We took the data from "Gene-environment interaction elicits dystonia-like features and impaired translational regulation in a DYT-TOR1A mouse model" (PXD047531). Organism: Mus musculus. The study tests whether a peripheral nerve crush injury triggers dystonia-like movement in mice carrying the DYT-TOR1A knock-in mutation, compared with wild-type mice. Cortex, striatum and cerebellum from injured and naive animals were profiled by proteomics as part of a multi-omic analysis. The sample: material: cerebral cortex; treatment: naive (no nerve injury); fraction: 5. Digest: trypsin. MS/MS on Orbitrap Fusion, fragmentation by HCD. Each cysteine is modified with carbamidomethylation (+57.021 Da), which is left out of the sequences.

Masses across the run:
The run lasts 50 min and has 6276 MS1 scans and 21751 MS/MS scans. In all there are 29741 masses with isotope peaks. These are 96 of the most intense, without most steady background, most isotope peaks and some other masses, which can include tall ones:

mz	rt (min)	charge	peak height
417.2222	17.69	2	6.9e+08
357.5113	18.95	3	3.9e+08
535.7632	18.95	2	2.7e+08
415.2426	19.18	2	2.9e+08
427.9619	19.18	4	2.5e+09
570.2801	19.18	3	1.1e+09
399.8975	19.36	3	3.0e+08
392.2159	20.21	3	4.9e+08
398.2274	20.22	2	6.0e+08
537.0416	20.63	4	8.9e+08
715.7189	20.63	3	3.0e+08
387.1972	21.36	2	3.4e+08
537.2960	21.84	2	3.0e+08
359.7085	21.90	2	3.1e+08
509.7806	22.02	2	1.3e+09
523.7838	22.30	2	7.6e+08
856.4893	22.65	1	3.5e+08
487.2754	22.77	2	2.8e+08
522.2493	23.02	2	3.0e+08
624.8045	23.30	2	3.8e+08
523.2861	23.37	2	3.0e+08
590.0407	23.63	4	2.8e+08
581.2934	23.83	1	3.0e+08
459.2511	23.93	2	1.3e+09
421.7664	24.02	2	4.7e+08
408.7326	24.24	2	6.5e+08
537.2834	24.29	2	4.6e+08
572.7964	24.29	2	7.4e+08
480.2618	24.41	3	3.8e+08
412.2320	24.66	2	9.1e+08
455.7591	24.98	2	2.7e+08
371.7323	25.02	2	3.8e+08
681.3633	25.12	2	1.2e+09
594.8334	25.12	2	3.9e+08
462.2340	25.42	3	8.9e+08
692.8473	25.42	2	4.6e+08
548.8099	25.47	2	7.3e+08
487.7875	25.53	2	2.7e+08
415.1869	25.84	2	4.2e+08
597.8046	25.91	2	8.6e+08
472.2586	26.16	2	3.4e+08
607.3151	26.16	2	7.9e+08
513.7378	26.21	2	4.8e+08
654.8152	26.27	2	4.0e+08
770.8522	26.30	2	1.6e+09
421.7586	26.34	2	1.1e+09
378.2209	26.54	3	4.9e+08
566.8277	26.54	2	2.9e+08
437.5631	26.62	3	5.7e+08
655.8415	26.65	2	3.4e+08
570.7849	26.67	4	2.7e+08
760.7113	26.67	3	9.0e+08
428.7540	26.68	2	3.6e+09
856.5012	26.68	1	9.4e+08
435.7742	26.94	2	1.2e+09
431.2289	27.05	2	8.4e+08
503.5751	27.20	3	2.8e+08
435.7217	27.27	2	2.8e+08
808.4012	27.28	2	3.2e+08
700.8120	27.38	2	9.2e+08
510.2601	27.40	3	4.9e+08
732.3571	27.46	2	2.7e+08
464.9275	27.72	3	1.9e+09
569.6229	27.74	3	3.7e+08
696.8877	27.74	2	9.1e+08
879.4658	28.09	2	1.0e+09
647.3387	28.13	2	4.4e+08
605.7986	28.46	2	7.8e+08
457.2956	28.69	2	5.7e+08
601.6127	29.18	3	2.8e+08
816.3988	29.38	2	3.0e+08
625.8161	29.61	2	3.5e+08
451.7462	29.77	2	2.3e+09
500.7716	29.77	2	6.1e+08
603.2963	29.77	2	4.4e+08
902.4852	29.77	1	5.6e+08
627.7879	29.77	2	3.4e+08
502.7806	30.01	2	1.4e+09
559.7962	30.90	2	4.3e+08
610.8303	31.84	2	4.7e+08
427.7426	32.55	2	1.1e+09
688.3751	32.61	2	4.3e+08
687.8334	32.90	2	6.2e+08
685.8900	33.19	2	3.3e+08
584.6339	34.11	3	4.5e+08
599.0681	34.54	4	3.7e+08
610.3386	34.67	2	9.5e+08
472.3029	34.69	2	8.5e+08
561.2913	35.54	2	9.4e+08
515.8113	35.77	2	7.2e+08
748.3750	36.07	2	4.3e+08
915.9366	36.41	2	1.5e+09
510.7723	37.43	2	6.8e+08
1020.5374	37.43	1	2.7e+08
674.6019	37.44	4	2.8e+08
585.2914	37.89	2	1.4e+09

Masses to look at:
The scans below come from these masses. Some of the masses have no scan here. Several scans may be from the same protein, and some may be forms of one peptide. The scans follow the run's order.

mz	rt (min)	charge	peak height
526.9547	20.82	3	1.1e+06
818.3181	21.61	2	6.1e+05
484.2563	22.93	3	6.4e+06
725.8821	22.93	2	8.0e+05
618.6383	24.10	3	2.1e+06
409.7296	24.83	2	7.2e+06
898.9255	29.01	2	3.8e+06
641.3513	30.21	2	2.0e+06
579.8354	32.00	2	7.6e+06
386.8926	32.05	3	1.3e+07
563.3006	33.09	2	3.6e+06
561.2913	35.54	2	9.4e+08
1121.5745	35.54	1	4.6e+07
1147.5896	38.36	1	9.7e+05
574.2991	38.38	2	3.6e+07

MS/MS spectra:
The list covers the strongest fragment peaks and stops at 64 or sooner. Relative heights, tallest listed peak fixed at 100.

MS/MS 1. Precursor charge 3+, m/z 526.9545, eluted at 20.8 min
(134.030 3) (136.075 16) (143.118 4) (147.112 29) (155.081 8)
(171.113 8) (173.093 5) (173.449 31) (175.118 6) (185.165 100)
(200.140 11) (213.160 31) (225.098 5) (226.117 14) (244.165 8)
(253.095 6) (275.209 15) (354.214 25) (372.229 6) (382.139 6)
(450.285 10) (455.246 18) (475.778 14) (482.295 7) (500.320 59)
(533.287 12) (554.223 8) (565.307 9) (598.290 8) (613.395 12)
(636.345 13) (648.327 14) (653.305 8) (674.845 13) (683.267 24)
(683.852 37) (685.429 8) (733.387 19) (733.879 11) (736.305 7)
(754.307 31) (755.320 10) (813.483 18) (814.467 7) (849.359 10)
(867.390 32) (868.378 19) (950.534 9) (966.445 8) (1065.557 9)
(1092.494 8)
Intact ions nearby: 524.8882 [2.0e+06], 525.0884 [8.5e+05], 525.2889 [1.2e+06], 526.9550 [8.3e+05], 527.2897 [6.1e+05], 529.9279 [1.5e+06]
Fragment annotation: 185.165: a(2)+; 500.320: y(5)+; 683.852: y(13)++; 213.160: b(2)+; 147.112: y(1)+; 354.214: internal PGAK; 733.387: y(14)++; 813.483: y(8)+; 275.209: y(2)+; 475.778: y(9)++; 226.117: internal PGA; 648.327: y(12)++; 674.845: y(13)-H2O++; 613.395: y(6)+; 533.287: y(10)++; 200.140: internal AK; 1065.557: y(10)+; 950.534: y(9)+; 171.113: internal VA; 966.445: b(9)+; 155.081: internal PG; 253.095: internal DH; 225.098: internal DH-CO; 173.093: internal AT; 143.118: internal VA-CO
Match: IVATEDHEALPGAKK [almost certain]
Protein: N-acetylaspartate synthetase (Nat8l, Q3UGX3)

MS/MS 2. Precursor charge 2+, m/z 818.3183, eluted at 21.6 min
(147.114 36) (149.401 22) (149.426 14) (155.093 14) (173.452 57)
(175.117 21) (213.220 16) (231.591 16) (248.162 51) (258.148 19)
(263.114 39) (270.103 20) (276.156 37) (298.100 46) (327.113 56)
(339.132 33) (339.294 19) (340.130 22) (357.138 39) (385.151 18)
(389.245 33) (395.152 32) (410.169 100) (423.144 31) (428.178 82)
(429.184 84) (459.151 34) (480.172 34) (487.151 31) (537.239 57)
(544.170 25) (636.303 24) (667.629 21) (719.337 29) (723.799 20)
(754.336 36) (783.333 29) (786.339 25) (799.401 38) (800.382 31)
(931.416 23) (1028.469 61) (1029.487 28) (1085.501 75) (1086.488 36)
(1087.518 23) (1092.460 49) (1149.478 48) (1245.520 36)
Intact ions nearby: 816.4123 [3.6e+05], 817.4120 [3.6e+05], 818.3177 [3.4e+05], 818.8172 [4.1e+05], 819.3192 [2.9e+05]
Fragment annotation: 1085.501: y(10)-CH4SO+; 537.239: y(4)+; 327.113: b(2)+; 248.162: y(2)+; 1092.460: y(9)+; 1149.478: y(10)+; 263.114: b(2)-CH4SO+; 147.114: y(1)+; 480.172: b(4)-CH4SO+; 459.151: a(3)+; 423.144: b(3)-CH4SO+; 487.151: b(3)+; 783.333: y(6)+; 544.170: b(4)+; 636.303: y(5)+; 723.799: y(12)++
Match: (+42.01)-M(+15.99)HCGPPDM(+15.99)VCETK [almost certain]
Protein: N-acetylaspartate synthetase (Nat8l, Q3UGX3)

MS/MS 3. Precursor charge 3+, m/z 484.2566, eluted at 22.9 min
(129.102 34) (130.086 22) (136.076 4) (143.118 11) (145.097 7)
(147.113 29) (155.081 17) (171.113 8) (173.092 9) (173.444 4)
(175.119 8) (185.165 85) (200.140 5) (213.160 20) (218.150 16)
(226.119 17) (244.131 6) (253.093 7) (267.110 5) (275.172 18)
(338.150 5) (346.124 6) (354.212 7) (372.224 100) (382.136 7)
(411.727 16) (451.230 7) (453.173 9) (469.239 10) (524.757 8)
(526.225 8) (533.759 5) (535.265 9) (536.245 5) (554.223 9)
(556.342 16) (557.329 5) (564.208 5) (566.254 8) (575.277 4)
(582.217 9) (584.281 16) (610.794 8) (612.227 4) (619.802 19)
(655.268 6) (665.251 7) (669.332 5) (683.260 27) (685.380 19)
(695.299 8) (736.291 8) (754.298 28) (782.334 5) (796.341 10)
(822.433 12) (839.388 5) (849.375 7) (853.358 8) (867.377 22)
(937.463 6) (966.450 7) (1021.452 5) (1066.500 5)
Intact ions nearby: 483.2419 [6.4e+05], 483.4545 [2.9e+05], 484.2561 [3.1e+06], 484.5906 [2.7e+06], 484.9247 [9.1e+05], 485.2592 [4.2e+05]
Compared with scan 1, the neutral mass is about 128.09 Da lighter. The peaks in common include that scan's b(2)+, b(9)+ and y(1)+. Moved by the same mass, divided by the ion's charge: scan 1's y(5)+ to 372.224 (y(4)+ here), y(8)+ to 685.380 (y(7)+ here), y(9)+ to 822.433 (y(8)+ here), y(9)++ to 411.727 (y(8)++ here), y(10)+ to 937.463 (y(9)+ here).
Fragment annotation: 372.224: y(4)+; 185.165: a(2)+; 129.102: y(1)-H2O+; 147.113: y(1)+; 130.086: y(1)-NH3+; 213.160: b(2)+; 619.802: y(12)++; 685.380: y(7)+; 275.172: y(3)+; 155.081: internal PG; 226.119: internal PGA; 584.281: y(11)++; 218.150: y(2)+; 411.727: y(8)++; 556.342: y(6)+; 822.433: y(8)+; 143.118: internal VA-CO; 469.239: y(9)++; 453.173: internal DHEA; 173.092: internal AT; 524.757: y(10)-H2O++; 171.113: internal VA; 610.794: y(12)-H2O++; 145.097: internal AT-CO; 354.212: y(4)-H2O+; 382.136: internal EDH; 253.093: internal DH; 966.450: b(9)+; 451.230: internal HEAL; 937.463: y(9)+; 346.124: internal TED; 533.759: y(10)++; 267.110: internal HE; 1066.500: y(10)+; 669.332: y(13)++; 200.140: y(2)-H2O+; 575.277: y(11)-H2O++
Match: IVATEDHEALPGAK [almost certain]
Protein: N-acetylaspartate synthetase (Nat8l, Q3UGX3)

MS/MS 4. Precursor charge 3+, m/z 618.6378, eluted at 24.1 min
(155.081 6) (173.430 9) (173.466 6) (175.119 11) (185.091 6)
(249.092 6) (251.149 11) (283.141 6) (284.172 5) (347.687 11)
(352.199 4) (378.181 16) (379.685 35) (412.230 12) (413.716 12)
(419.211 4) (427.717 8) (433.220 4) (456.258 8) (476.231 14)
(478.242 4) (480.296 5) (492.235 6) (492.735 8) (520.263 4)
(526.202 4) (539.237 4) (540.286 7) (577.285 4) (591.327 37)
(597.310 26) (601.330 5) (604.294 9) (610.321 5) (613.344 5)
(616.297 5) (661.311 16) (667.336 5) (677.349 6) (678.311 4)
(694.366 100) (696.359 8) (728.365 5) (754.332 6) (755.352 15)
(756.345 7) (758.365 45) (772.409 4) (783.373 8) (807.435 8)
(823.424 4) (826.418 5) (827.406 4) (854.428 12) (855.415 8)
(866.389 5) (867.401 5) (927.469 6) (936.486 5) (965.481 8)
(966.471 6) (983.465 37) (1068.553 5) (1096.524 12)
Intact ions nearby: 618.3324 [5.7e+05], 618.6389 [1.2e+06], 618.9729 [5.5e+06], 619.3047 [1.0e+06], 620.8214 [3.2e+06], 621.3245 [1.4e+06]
Fragment annotation: 694.366: y(7)-CH4SO+; 758.365: y(7)+; 983.465: b(8)+; 379.685: y(7)++; 597.310: b(10)++; 378.181: b(6)++; 661.311: y(6)+; 755.352: b(6)+; 476.231: y(4)+; 412.230: y(4)-CH4SO+; 854.428: b(7)+; 175.119: y(1)+; 347.687: y(7)-CH4SO++; 604.294: y(5)+; 427.717: b(7)++; 283.141: internal PGQ; 492.235: b(8)++; 480.296: b(4)+; 352.199: internal THL; 419.211: y(3)+
Match: KTHLCDVEIPGQGPM(+15.99)R [almost certain]
Protein: Deaminated glutathione amidase (Nit1, Q8VDK1)

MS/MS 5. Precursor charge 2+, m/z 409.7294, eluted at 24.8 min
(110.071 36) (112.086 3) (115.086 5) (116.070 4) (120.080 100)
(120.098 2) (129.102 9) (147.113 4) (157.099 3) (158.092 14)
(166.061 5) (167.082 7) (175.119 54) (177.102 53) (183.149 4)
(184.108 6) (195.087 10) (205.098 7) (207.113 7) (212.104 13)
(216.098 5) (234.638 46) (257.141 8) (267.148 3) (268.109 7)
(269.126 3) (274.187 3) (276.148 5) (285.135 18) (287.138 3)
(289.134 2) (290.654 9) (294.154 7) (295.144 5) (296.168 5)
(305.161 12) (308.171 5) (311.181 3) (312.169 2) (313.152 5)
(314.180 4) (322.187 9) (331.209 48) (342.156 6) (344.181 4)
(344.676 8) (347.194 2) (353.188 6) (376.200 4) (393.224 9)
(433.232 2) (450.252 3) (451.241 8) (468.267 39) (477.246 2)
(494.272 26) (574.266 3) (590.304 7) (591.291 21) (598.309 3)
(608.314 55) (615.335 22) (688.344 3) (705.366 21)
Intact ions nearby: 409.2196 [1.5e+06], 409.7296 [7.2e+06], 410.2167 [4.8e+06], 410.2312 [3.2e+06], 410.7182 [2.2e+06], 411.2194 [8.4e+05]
Fragment annotation: 120.080: F immonium; 608.314: y(5)+; 175.119: y(1)+; 494.272: y(4)+; 591.291: y(5)-NH3+; 705.366: y(6)+; 158.092: y(1)-NH3+; 212.104: internal PN; 305.161: y(2)-NH3+; 393.224: y(3)+; 322.187: y(2)+; 344.676: y(6)-NH3++; 590.304: y(5)-H2O+; 353.188: y(6)++; 184.108: internal PN-CO; 216.098: internal NT; 313.152: internal PNT; 344.181: y(6)-H2O++; 376.200: y(3)-NH3+; 183.149: a(2)+; 112.086: R-NH3 immonium; 688.344: y(6)-NH3+; 477.246: y(4)-NH3+
Match: IPNTAFR [almost certain]
Protein: N-acetylaspartate synthetase (Nat8l, Q3UGX3)

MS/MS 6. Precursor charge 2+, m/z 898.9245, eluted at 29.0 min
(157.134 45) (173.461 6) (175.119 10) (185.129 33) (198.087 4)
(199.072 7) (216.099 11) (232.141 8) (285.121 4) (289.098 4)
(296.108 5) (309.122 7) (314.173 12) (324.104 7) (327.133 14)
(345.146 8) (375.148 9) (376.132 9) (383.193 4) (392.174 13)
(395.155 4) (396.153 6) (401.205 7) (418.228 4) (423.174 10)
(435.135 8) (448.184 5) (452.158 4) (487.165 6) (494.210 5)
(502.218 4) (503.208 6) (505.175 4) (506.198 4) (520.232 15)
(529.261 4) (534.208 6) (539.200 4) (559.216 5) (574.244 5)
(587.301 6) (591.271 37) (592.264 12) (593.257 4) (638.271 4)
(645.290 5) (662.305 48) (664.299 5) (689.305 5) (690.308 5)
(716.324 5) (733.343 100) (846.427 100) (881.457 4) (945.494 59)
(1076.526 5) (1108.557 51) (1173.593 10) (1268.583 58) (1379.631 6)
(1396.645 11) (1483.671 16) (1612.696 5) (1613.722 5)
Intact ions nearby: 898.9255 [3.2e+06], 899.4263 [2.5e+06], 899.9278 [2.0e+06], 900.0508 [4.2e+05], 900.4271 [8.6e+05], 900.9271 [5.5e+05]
Fragment annotation: 846.427: y(8)+; 733.343: y(7)+; 945.494: y(9)+; 1268.583: y(11)+; 1108.557: y(10)+; 662.305: y(6)+; 157.134: a(2)+; 591.271: y(5)+; 185.129: b(2)+; 1483.671: y(13)+; 520.232: y(4)+; 392.174: y(3)+; 314.173: b(3)+; 216.099: internal SQ; 1396.645: y(12)+; 175.119: y(1)+; 376.132: internal SQC; 375.148: y(3)-NH3+; 232.141: y(2)+; 324.104: internal CY; 401.205: b(4)+; 503.208: y(4)-NH3+; 1379.631: y(12)-NH3+; 296.108: internal CY-CO; 690.308: y(12)-NH3++; 716.324: y(7)-NH3+; 574.244: y(5)-NH3+; 689.305: b(6)+; 529.261: b(5)+; 289.098: internal QC; 198.087: internal SQ-H2O; 505.175: internal ESQC; 502.218: y(4)-H2O+; 452.158: internal QCY; 383.193: b(4)-H2O+
Match: AIESQCYVIAAAQCGR [almost certain]
Protein: Deaminated glutathione amidase (Nit1, Q8VDK1)

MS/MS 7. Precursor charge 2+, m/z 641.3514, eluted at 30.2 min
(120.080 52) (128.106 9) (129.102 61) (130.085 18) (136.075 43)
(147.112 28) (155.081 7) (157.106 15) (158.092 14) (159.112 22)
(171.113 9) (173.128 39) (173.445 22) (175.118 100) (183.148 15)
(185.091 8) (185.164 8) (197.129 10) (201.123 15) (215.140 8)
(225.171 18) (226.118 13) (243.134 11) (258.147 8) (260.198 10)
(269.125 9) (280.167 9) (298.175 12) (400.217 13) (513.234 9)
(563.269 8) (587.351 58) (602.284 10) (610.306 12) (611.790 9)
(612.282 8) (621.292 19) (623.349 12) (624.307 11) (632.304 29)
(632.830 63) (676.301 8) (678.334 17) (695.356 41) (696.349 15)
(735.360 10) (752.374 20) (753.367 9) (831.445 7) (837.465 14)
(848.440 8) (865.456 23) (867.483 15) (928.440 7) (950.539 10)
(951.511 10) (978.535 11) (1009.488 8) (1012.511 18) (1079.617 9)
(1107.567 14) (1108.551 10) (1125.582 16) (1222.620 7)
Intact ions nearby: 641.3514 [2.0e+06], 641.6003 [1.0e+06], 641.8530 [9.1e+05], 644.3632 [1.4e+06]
Fragment annotation: 175.118: y(1)+; 632.830: precursor-NH3++; 587.351: y(5)+; 120.080: F immonium; 136.075: Y immonium; 695.356: b(5)+; 865.456: b(7)+; 752.374: b(6)+; 1012.511: y(8)+; 678.334: b(5)-NH3+; 1125.582: y(9)+; 158.092: y(1)-NH3+; 837.465: a(7)+; 1107.567: b(9)+; 400.217: y(3)-NH3+; 978.535: b(8)+; 243.134: internal LE; 1108.551: y(9)-NH3+; 950.539: a(8)+; 171.113: internal GI; 848.440: b(7)-NH3+; 215.140: internal LE-CO
Match: RIFYDGILER [almost certain]
Protein: N-acetylaspartate synthetase (Nat8l, Q3UGX3)

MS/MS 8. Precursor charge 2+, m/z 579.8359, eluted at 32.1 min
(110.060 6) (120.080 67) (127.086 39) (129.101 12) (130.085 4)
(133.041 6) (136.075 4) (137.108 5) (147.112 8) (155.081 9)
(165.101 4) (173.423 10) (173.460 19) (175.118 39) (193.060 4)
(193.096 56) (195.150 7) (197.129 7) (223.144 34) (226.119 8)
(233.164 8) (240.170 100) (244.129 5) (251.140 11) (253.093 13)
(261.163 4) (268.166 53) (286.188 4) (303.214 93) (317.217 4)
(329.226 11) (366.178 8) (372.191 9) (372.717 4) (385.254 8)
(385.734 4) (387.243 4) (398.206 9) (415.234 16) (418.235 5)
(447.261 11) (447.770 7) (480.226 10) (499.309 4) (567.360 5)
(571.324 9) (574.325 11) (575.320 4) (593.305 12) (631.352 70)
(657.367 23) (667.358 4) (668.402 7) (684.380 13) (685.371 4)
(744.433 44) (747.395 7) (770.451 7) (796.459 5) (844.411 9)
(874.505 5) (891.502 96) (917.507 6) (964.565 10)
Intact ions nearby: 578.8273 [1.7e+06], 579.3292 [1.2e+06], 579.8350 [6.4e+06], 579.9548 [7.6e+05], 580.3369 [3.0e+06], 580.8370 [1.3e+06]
Fragment annotation: 240.170: a(2)+; 891.502: y(8)+; 303.214: y(2)+; 631.352: y(6)+; 120.080: F immonium; 268.166: b(2)+; 744.433: y(7)+; 175.118: y(1)+; 127.086: a(1)+; 415.234: b(3)+; 574.325: y(5)+; 251.140: b(2)-NH3+; 571.324: precursor-NH3++; 398.206: b(3)-NH3+; 155.081: b(1)+; 418.235: y(3)+; 244.129: internal DK; 372.717: y(7)++; 286.188: y(2)-NH3+; 387.243: a(3)+
Match: (+26.02)-QIFLGGVDKR [highly likely]
Protein: ADP/ATP translocase 2 (Slc25a5, P51881)

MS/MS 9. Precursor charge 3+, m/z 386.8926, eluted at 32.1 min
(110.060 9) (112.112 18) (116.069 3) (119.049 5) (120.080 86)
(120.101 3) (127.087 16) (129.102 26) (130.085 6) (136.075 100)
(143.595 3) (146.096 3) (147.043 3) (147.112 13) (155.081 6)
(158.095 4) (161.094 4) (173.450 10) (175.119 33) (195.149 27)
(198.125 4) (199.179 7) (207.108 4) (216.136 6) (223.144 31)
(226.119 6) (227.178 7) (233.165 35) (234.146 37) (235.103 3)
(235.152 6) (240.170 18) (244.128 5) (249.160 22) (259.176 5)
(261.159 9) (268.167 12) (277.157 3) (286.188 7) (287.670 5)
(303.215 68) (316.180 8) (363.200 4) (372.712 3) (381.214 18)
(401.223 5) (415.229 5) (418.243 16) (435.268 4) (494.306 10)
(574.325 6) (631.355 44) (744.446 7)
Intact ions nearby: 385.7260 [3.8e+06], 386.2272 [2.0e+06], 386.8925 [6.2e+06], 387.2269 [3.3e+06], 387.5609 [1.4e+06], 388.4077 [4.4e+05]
Same neutral mass as scan 8, at another charge and at about the same time. Recurring here: scan 8's b(2)+, b(3)+, y(1)+, y(2)+, y(3)+, y(5)+, y(6)+ and y(7)+.
Fragment annotation: 120.080: F immonium; 303.215: y(2)+; 631.355: y(6)+; 233.165: internal IF-CO; 175.119: y(1)+; 381.214: precursor-NH3+++; 240.170: a(2)+; 127.087: a(1)+; 418.243: y(3)+; 268.167: b(2)+; 261.159: internal IF; 316.180: y(6)++; 744.446: y(7)+; 286.188: y(2)-NH3+; 216.136: internal DK-CO; 574.325: y(5)+; 155.081: b(1)+; 415.229: b(3)+; 244.128: internal DK; 287.670: y(5)++; 158.095: y(1)-NH3+; 143.595: y(2)-NH3++
Match: (+26.02)-QIFLGGVDKR [highly likely]
Protein: ADP/ATP translocase 2 (Slc25a5, P51881)

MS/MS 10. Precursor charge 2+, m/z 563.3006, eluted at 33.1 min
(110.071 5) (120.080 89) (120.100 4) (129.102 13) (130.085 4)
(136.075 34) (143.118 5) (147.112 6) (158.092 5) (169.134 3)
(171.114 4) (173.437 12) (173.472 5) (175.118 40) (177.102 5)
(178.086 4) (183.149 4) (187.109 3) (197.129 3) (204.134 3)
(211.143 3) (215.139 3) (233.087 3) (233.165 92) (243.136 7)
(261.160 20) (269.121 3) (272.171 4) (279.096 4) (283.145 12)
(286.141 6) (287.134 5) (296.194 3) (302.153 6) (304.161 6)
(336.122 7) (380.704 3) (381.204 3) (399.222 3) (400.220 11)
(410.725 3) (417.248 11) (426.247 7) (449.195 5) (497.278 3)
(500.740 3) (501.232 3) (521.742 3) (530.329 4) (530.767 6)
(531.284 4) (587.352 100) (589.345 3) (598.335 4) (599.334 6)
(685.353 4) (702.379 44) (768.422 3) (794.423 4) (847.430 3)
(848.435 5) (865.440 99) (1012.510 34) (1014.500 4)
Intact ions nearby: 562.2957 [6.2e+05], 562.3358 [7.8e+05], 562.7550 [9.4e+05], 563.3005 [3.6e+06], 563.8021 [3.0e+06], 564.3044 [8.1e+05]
Compared with scan 7, this peptide measures about 156.10 Da lighter. The peaks in common include that scan's y(1)+, y(5)+ and y(8)+.
Fragment annotation: 587.352: y(5)+; 865.440: y(7)+; 233.165: a(2)+; 120.080: F immonium; 702.379: y(6)+; 175.118: y(1)+; 1012.510: y(8)+; 136.075: Y immonium; 261.160: b(2)+; 400.220: y(3)-NH3+; 417.248: y(3)+; 243.136: internal LE; 286.141: internal DGI; 304.161: y(2)+; 143.118: internal GI-CO; 287.134: y(2)-NH3+; 158.092: y(1)-NH3+; 279.096: internal YD; 685.353: y(6)-NH3+; 530.329: y(4)+; 171.114: internal GI; 215.139: internal LE-CO; 399.222: internal DGIL; 847.430: y(7)-H2O+
Match: IFYDGILER [almost certain]
Protein: N-acetylaspartate synthetase (Nat8l, Q3UGX3)

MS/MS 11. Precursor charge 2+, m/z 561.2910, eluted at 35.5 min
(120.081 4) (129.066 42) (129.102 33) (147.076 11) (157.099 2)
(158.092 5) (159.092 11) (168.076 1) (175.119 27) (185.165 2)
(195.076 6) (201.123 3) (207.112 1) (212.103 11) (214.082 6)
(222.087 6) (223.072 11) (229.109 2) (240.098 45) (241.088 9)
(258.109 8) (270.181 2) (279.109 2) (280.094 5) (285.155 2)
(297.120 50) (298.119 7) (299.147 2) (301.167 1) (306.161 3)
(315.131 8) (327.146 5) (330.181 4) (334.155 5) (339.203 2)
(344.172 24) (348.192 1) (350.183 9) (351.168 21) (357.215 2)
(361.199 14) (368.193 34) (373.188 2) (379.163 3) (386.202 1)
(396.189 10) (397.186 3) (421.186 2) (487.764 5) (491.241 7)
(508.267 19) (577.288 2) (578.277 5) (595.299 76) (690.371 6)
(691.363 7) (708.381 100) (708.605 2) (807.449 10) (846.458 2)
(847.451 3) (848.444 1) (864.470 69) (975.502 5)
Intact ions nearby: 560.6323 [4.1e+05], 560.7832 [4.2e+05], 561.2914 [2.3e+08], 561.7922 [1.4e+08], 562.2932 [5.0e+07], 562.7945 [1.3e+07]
Fragment annotation: 708.381: y(5)+; 595.299: y(4)+; 864.470: y(7)+; 297.120: b(3)-H2O+; 240.098: b(2)-H2O+; 129.102: internal GV-CO; 175.119: y(1)+; 344.172: y(2)-NH3+; 508.267: y(3)+; 361.199: y(2)+; 159.092: W immonium; 807.449: y(6)+; 396.189: b(4)-H2O+; 258.109: b(2)+; 315.131: b(3)+; 491.241: y(3)-NH3+; 691.363: y(5)-NH3+; 690.371: y(5)-H2O+; 487.764: y(8)-H2O++; 578.277: y(4)-NH3+; 158.092: y(1)-NH3+; 334.155: internal FW; 975.502: y(8)-NH3+; 330.181: internal LSF-H2O; 120.081: F immonium; 306.161: internal FW-CO; 847.451: y(7)-NH3+; 201.123: internal LS; 157.099: internal GV; 846.458: y(7)-H2O+; 285.155: internal QGV; 577.288: y(4)-H2O+; 270.181: internal GVL; 421.186: internal SFW; 357.215: internal GVLS; 348.192: internal LSF
Match: EQGVLSFWR [almost certain]
Protein: ADP/ATP translocase 2 (Slc25a5, P51881)

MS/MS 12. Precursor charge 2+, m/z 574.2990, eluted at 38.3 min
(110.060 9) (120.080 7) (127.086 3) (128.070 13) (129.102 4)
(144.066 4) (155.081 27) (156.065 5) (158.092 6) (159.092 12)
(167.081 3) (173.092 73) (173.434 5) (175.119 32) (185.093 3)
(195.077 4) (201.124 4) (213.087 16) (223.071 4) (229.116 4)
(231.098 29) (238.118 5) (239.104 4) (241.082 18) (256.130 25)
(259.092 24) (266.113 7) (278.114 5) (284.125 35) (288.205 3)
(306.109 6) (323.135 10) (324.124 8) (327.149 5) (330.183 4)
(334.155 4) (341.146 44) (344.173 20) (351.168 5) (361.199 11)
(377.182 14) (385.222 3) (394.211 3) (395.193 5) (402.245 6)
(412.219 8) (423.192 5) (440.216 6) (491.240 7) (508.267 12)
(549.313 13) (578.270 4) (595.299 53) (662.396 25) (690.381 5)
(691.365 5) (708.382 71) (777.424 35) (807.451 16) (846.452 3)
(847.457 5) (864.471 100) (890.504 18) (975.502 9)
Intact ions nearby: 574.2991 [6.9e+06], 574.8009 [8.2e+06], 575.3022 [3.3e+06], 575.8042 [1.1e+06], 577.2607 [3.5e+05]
Against scan 11, this peptide measures about 26.02 Da heavier. Recurring here: that scan's y(1)+, y(2)+, y(3)+, y(4)+, y(5)+, y(6)+ and y(7)+. Moved by the same mass: that scan's b(2)+ to 284.125, b(3)+ to 341.146.
Fragment annotation: 864.471: y(7)+; 708.382: y(5)+; 595.299: y(4)+; 341.146: b(3)+; 284.125: b(2)+; 175.119: y(1)+; 256.130: a(2)+; 344.173: y(2)-NH3+; 807.451: y(6)+; 128.070: a(1)+; 508.267: y(3)+; 159.092: W immonium; 361.199: y(2)+; 323.135: b(3)-H2O+; 975.502: y(8)-NH3+; 412.219: a(4)+; 491.240: y(3)-NH3+; 266.113: b(2)-H2O+; 120.080: F immonium; 158.092: y(1)-NH3+; 440.216: b(4)+; 691.365: y(5)-NH3+; 690.381: y(5)-H2O+; 156.065: b(1)+; 423.192: b(4)-NH3+; 201.124: internal LS; 578.270: y(4)-NH3+; 334.155: internal FW
Match: (+26.02)-EQGVLSFWR [highly likely]
Protein: ADP/ATP translocase 2 (Slc25a5, P51881)

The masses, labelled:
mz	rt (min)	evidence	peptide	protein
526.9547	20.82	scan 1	IVATEDHEALPGAKK	Nat8l
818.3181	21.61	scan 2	(+42.01)-M(+15.99)HCGPPDM(+15.99)VCETK	Nat8l
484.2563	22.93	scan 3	IVATEDHEALPGAK	Nat8l
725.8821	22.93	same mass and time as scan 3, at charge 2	IVATEDHEALPGAK	Nat8l
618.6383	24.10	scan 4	KTHLCDVEIPGQGPM(+15.99)R	Nit1
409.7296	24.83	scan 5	IPNTAFR	Nat8l
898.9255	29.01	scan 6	AIESQCYVIAAAQCGR	Nit1
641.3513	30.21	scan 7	RIFYDGILER	Nat8l
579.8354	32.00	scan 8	(+26.02)-QIFLGGVDKR	Slc25a5
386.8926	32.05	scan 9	(+26.02)-QIFLGGVDKR	Slc25a5
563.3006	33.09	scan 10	IFYDGILER	Nat8l
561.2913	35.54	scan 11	EQGVLSFWR	Slc25a5
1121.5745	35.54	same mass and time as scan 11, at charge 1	EQGVLSFWR	Slc25a5
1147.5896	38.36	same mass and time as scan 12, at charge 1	(+26.02)-EQGVLSFWR	Slc25a5
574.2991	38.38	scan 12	(+26.02)-EQGVLSFWR	Slc25a5

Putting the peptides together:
- Scans 1, 2, 3, 5, 7 and 10: 6 peptides of N-acetylaspartate synthetase (Nat8l, Q3UGX3). These scans cover residues 1-28 and 90-106 of its 299 residues.
- Scans 4 and 6: 2 peptides of Deaminated glutathione amidase (Nit1, Q8VDK1). These scans cover residues 157-172 and 242-257 of its 323 residues.
- Scans 8, 9, 11 and 12: 2 peptides of ADP/ATP translocase 2 (Slc25a5, P51881). These scans cover residues 64-72 and 97-106 of its 298 residues.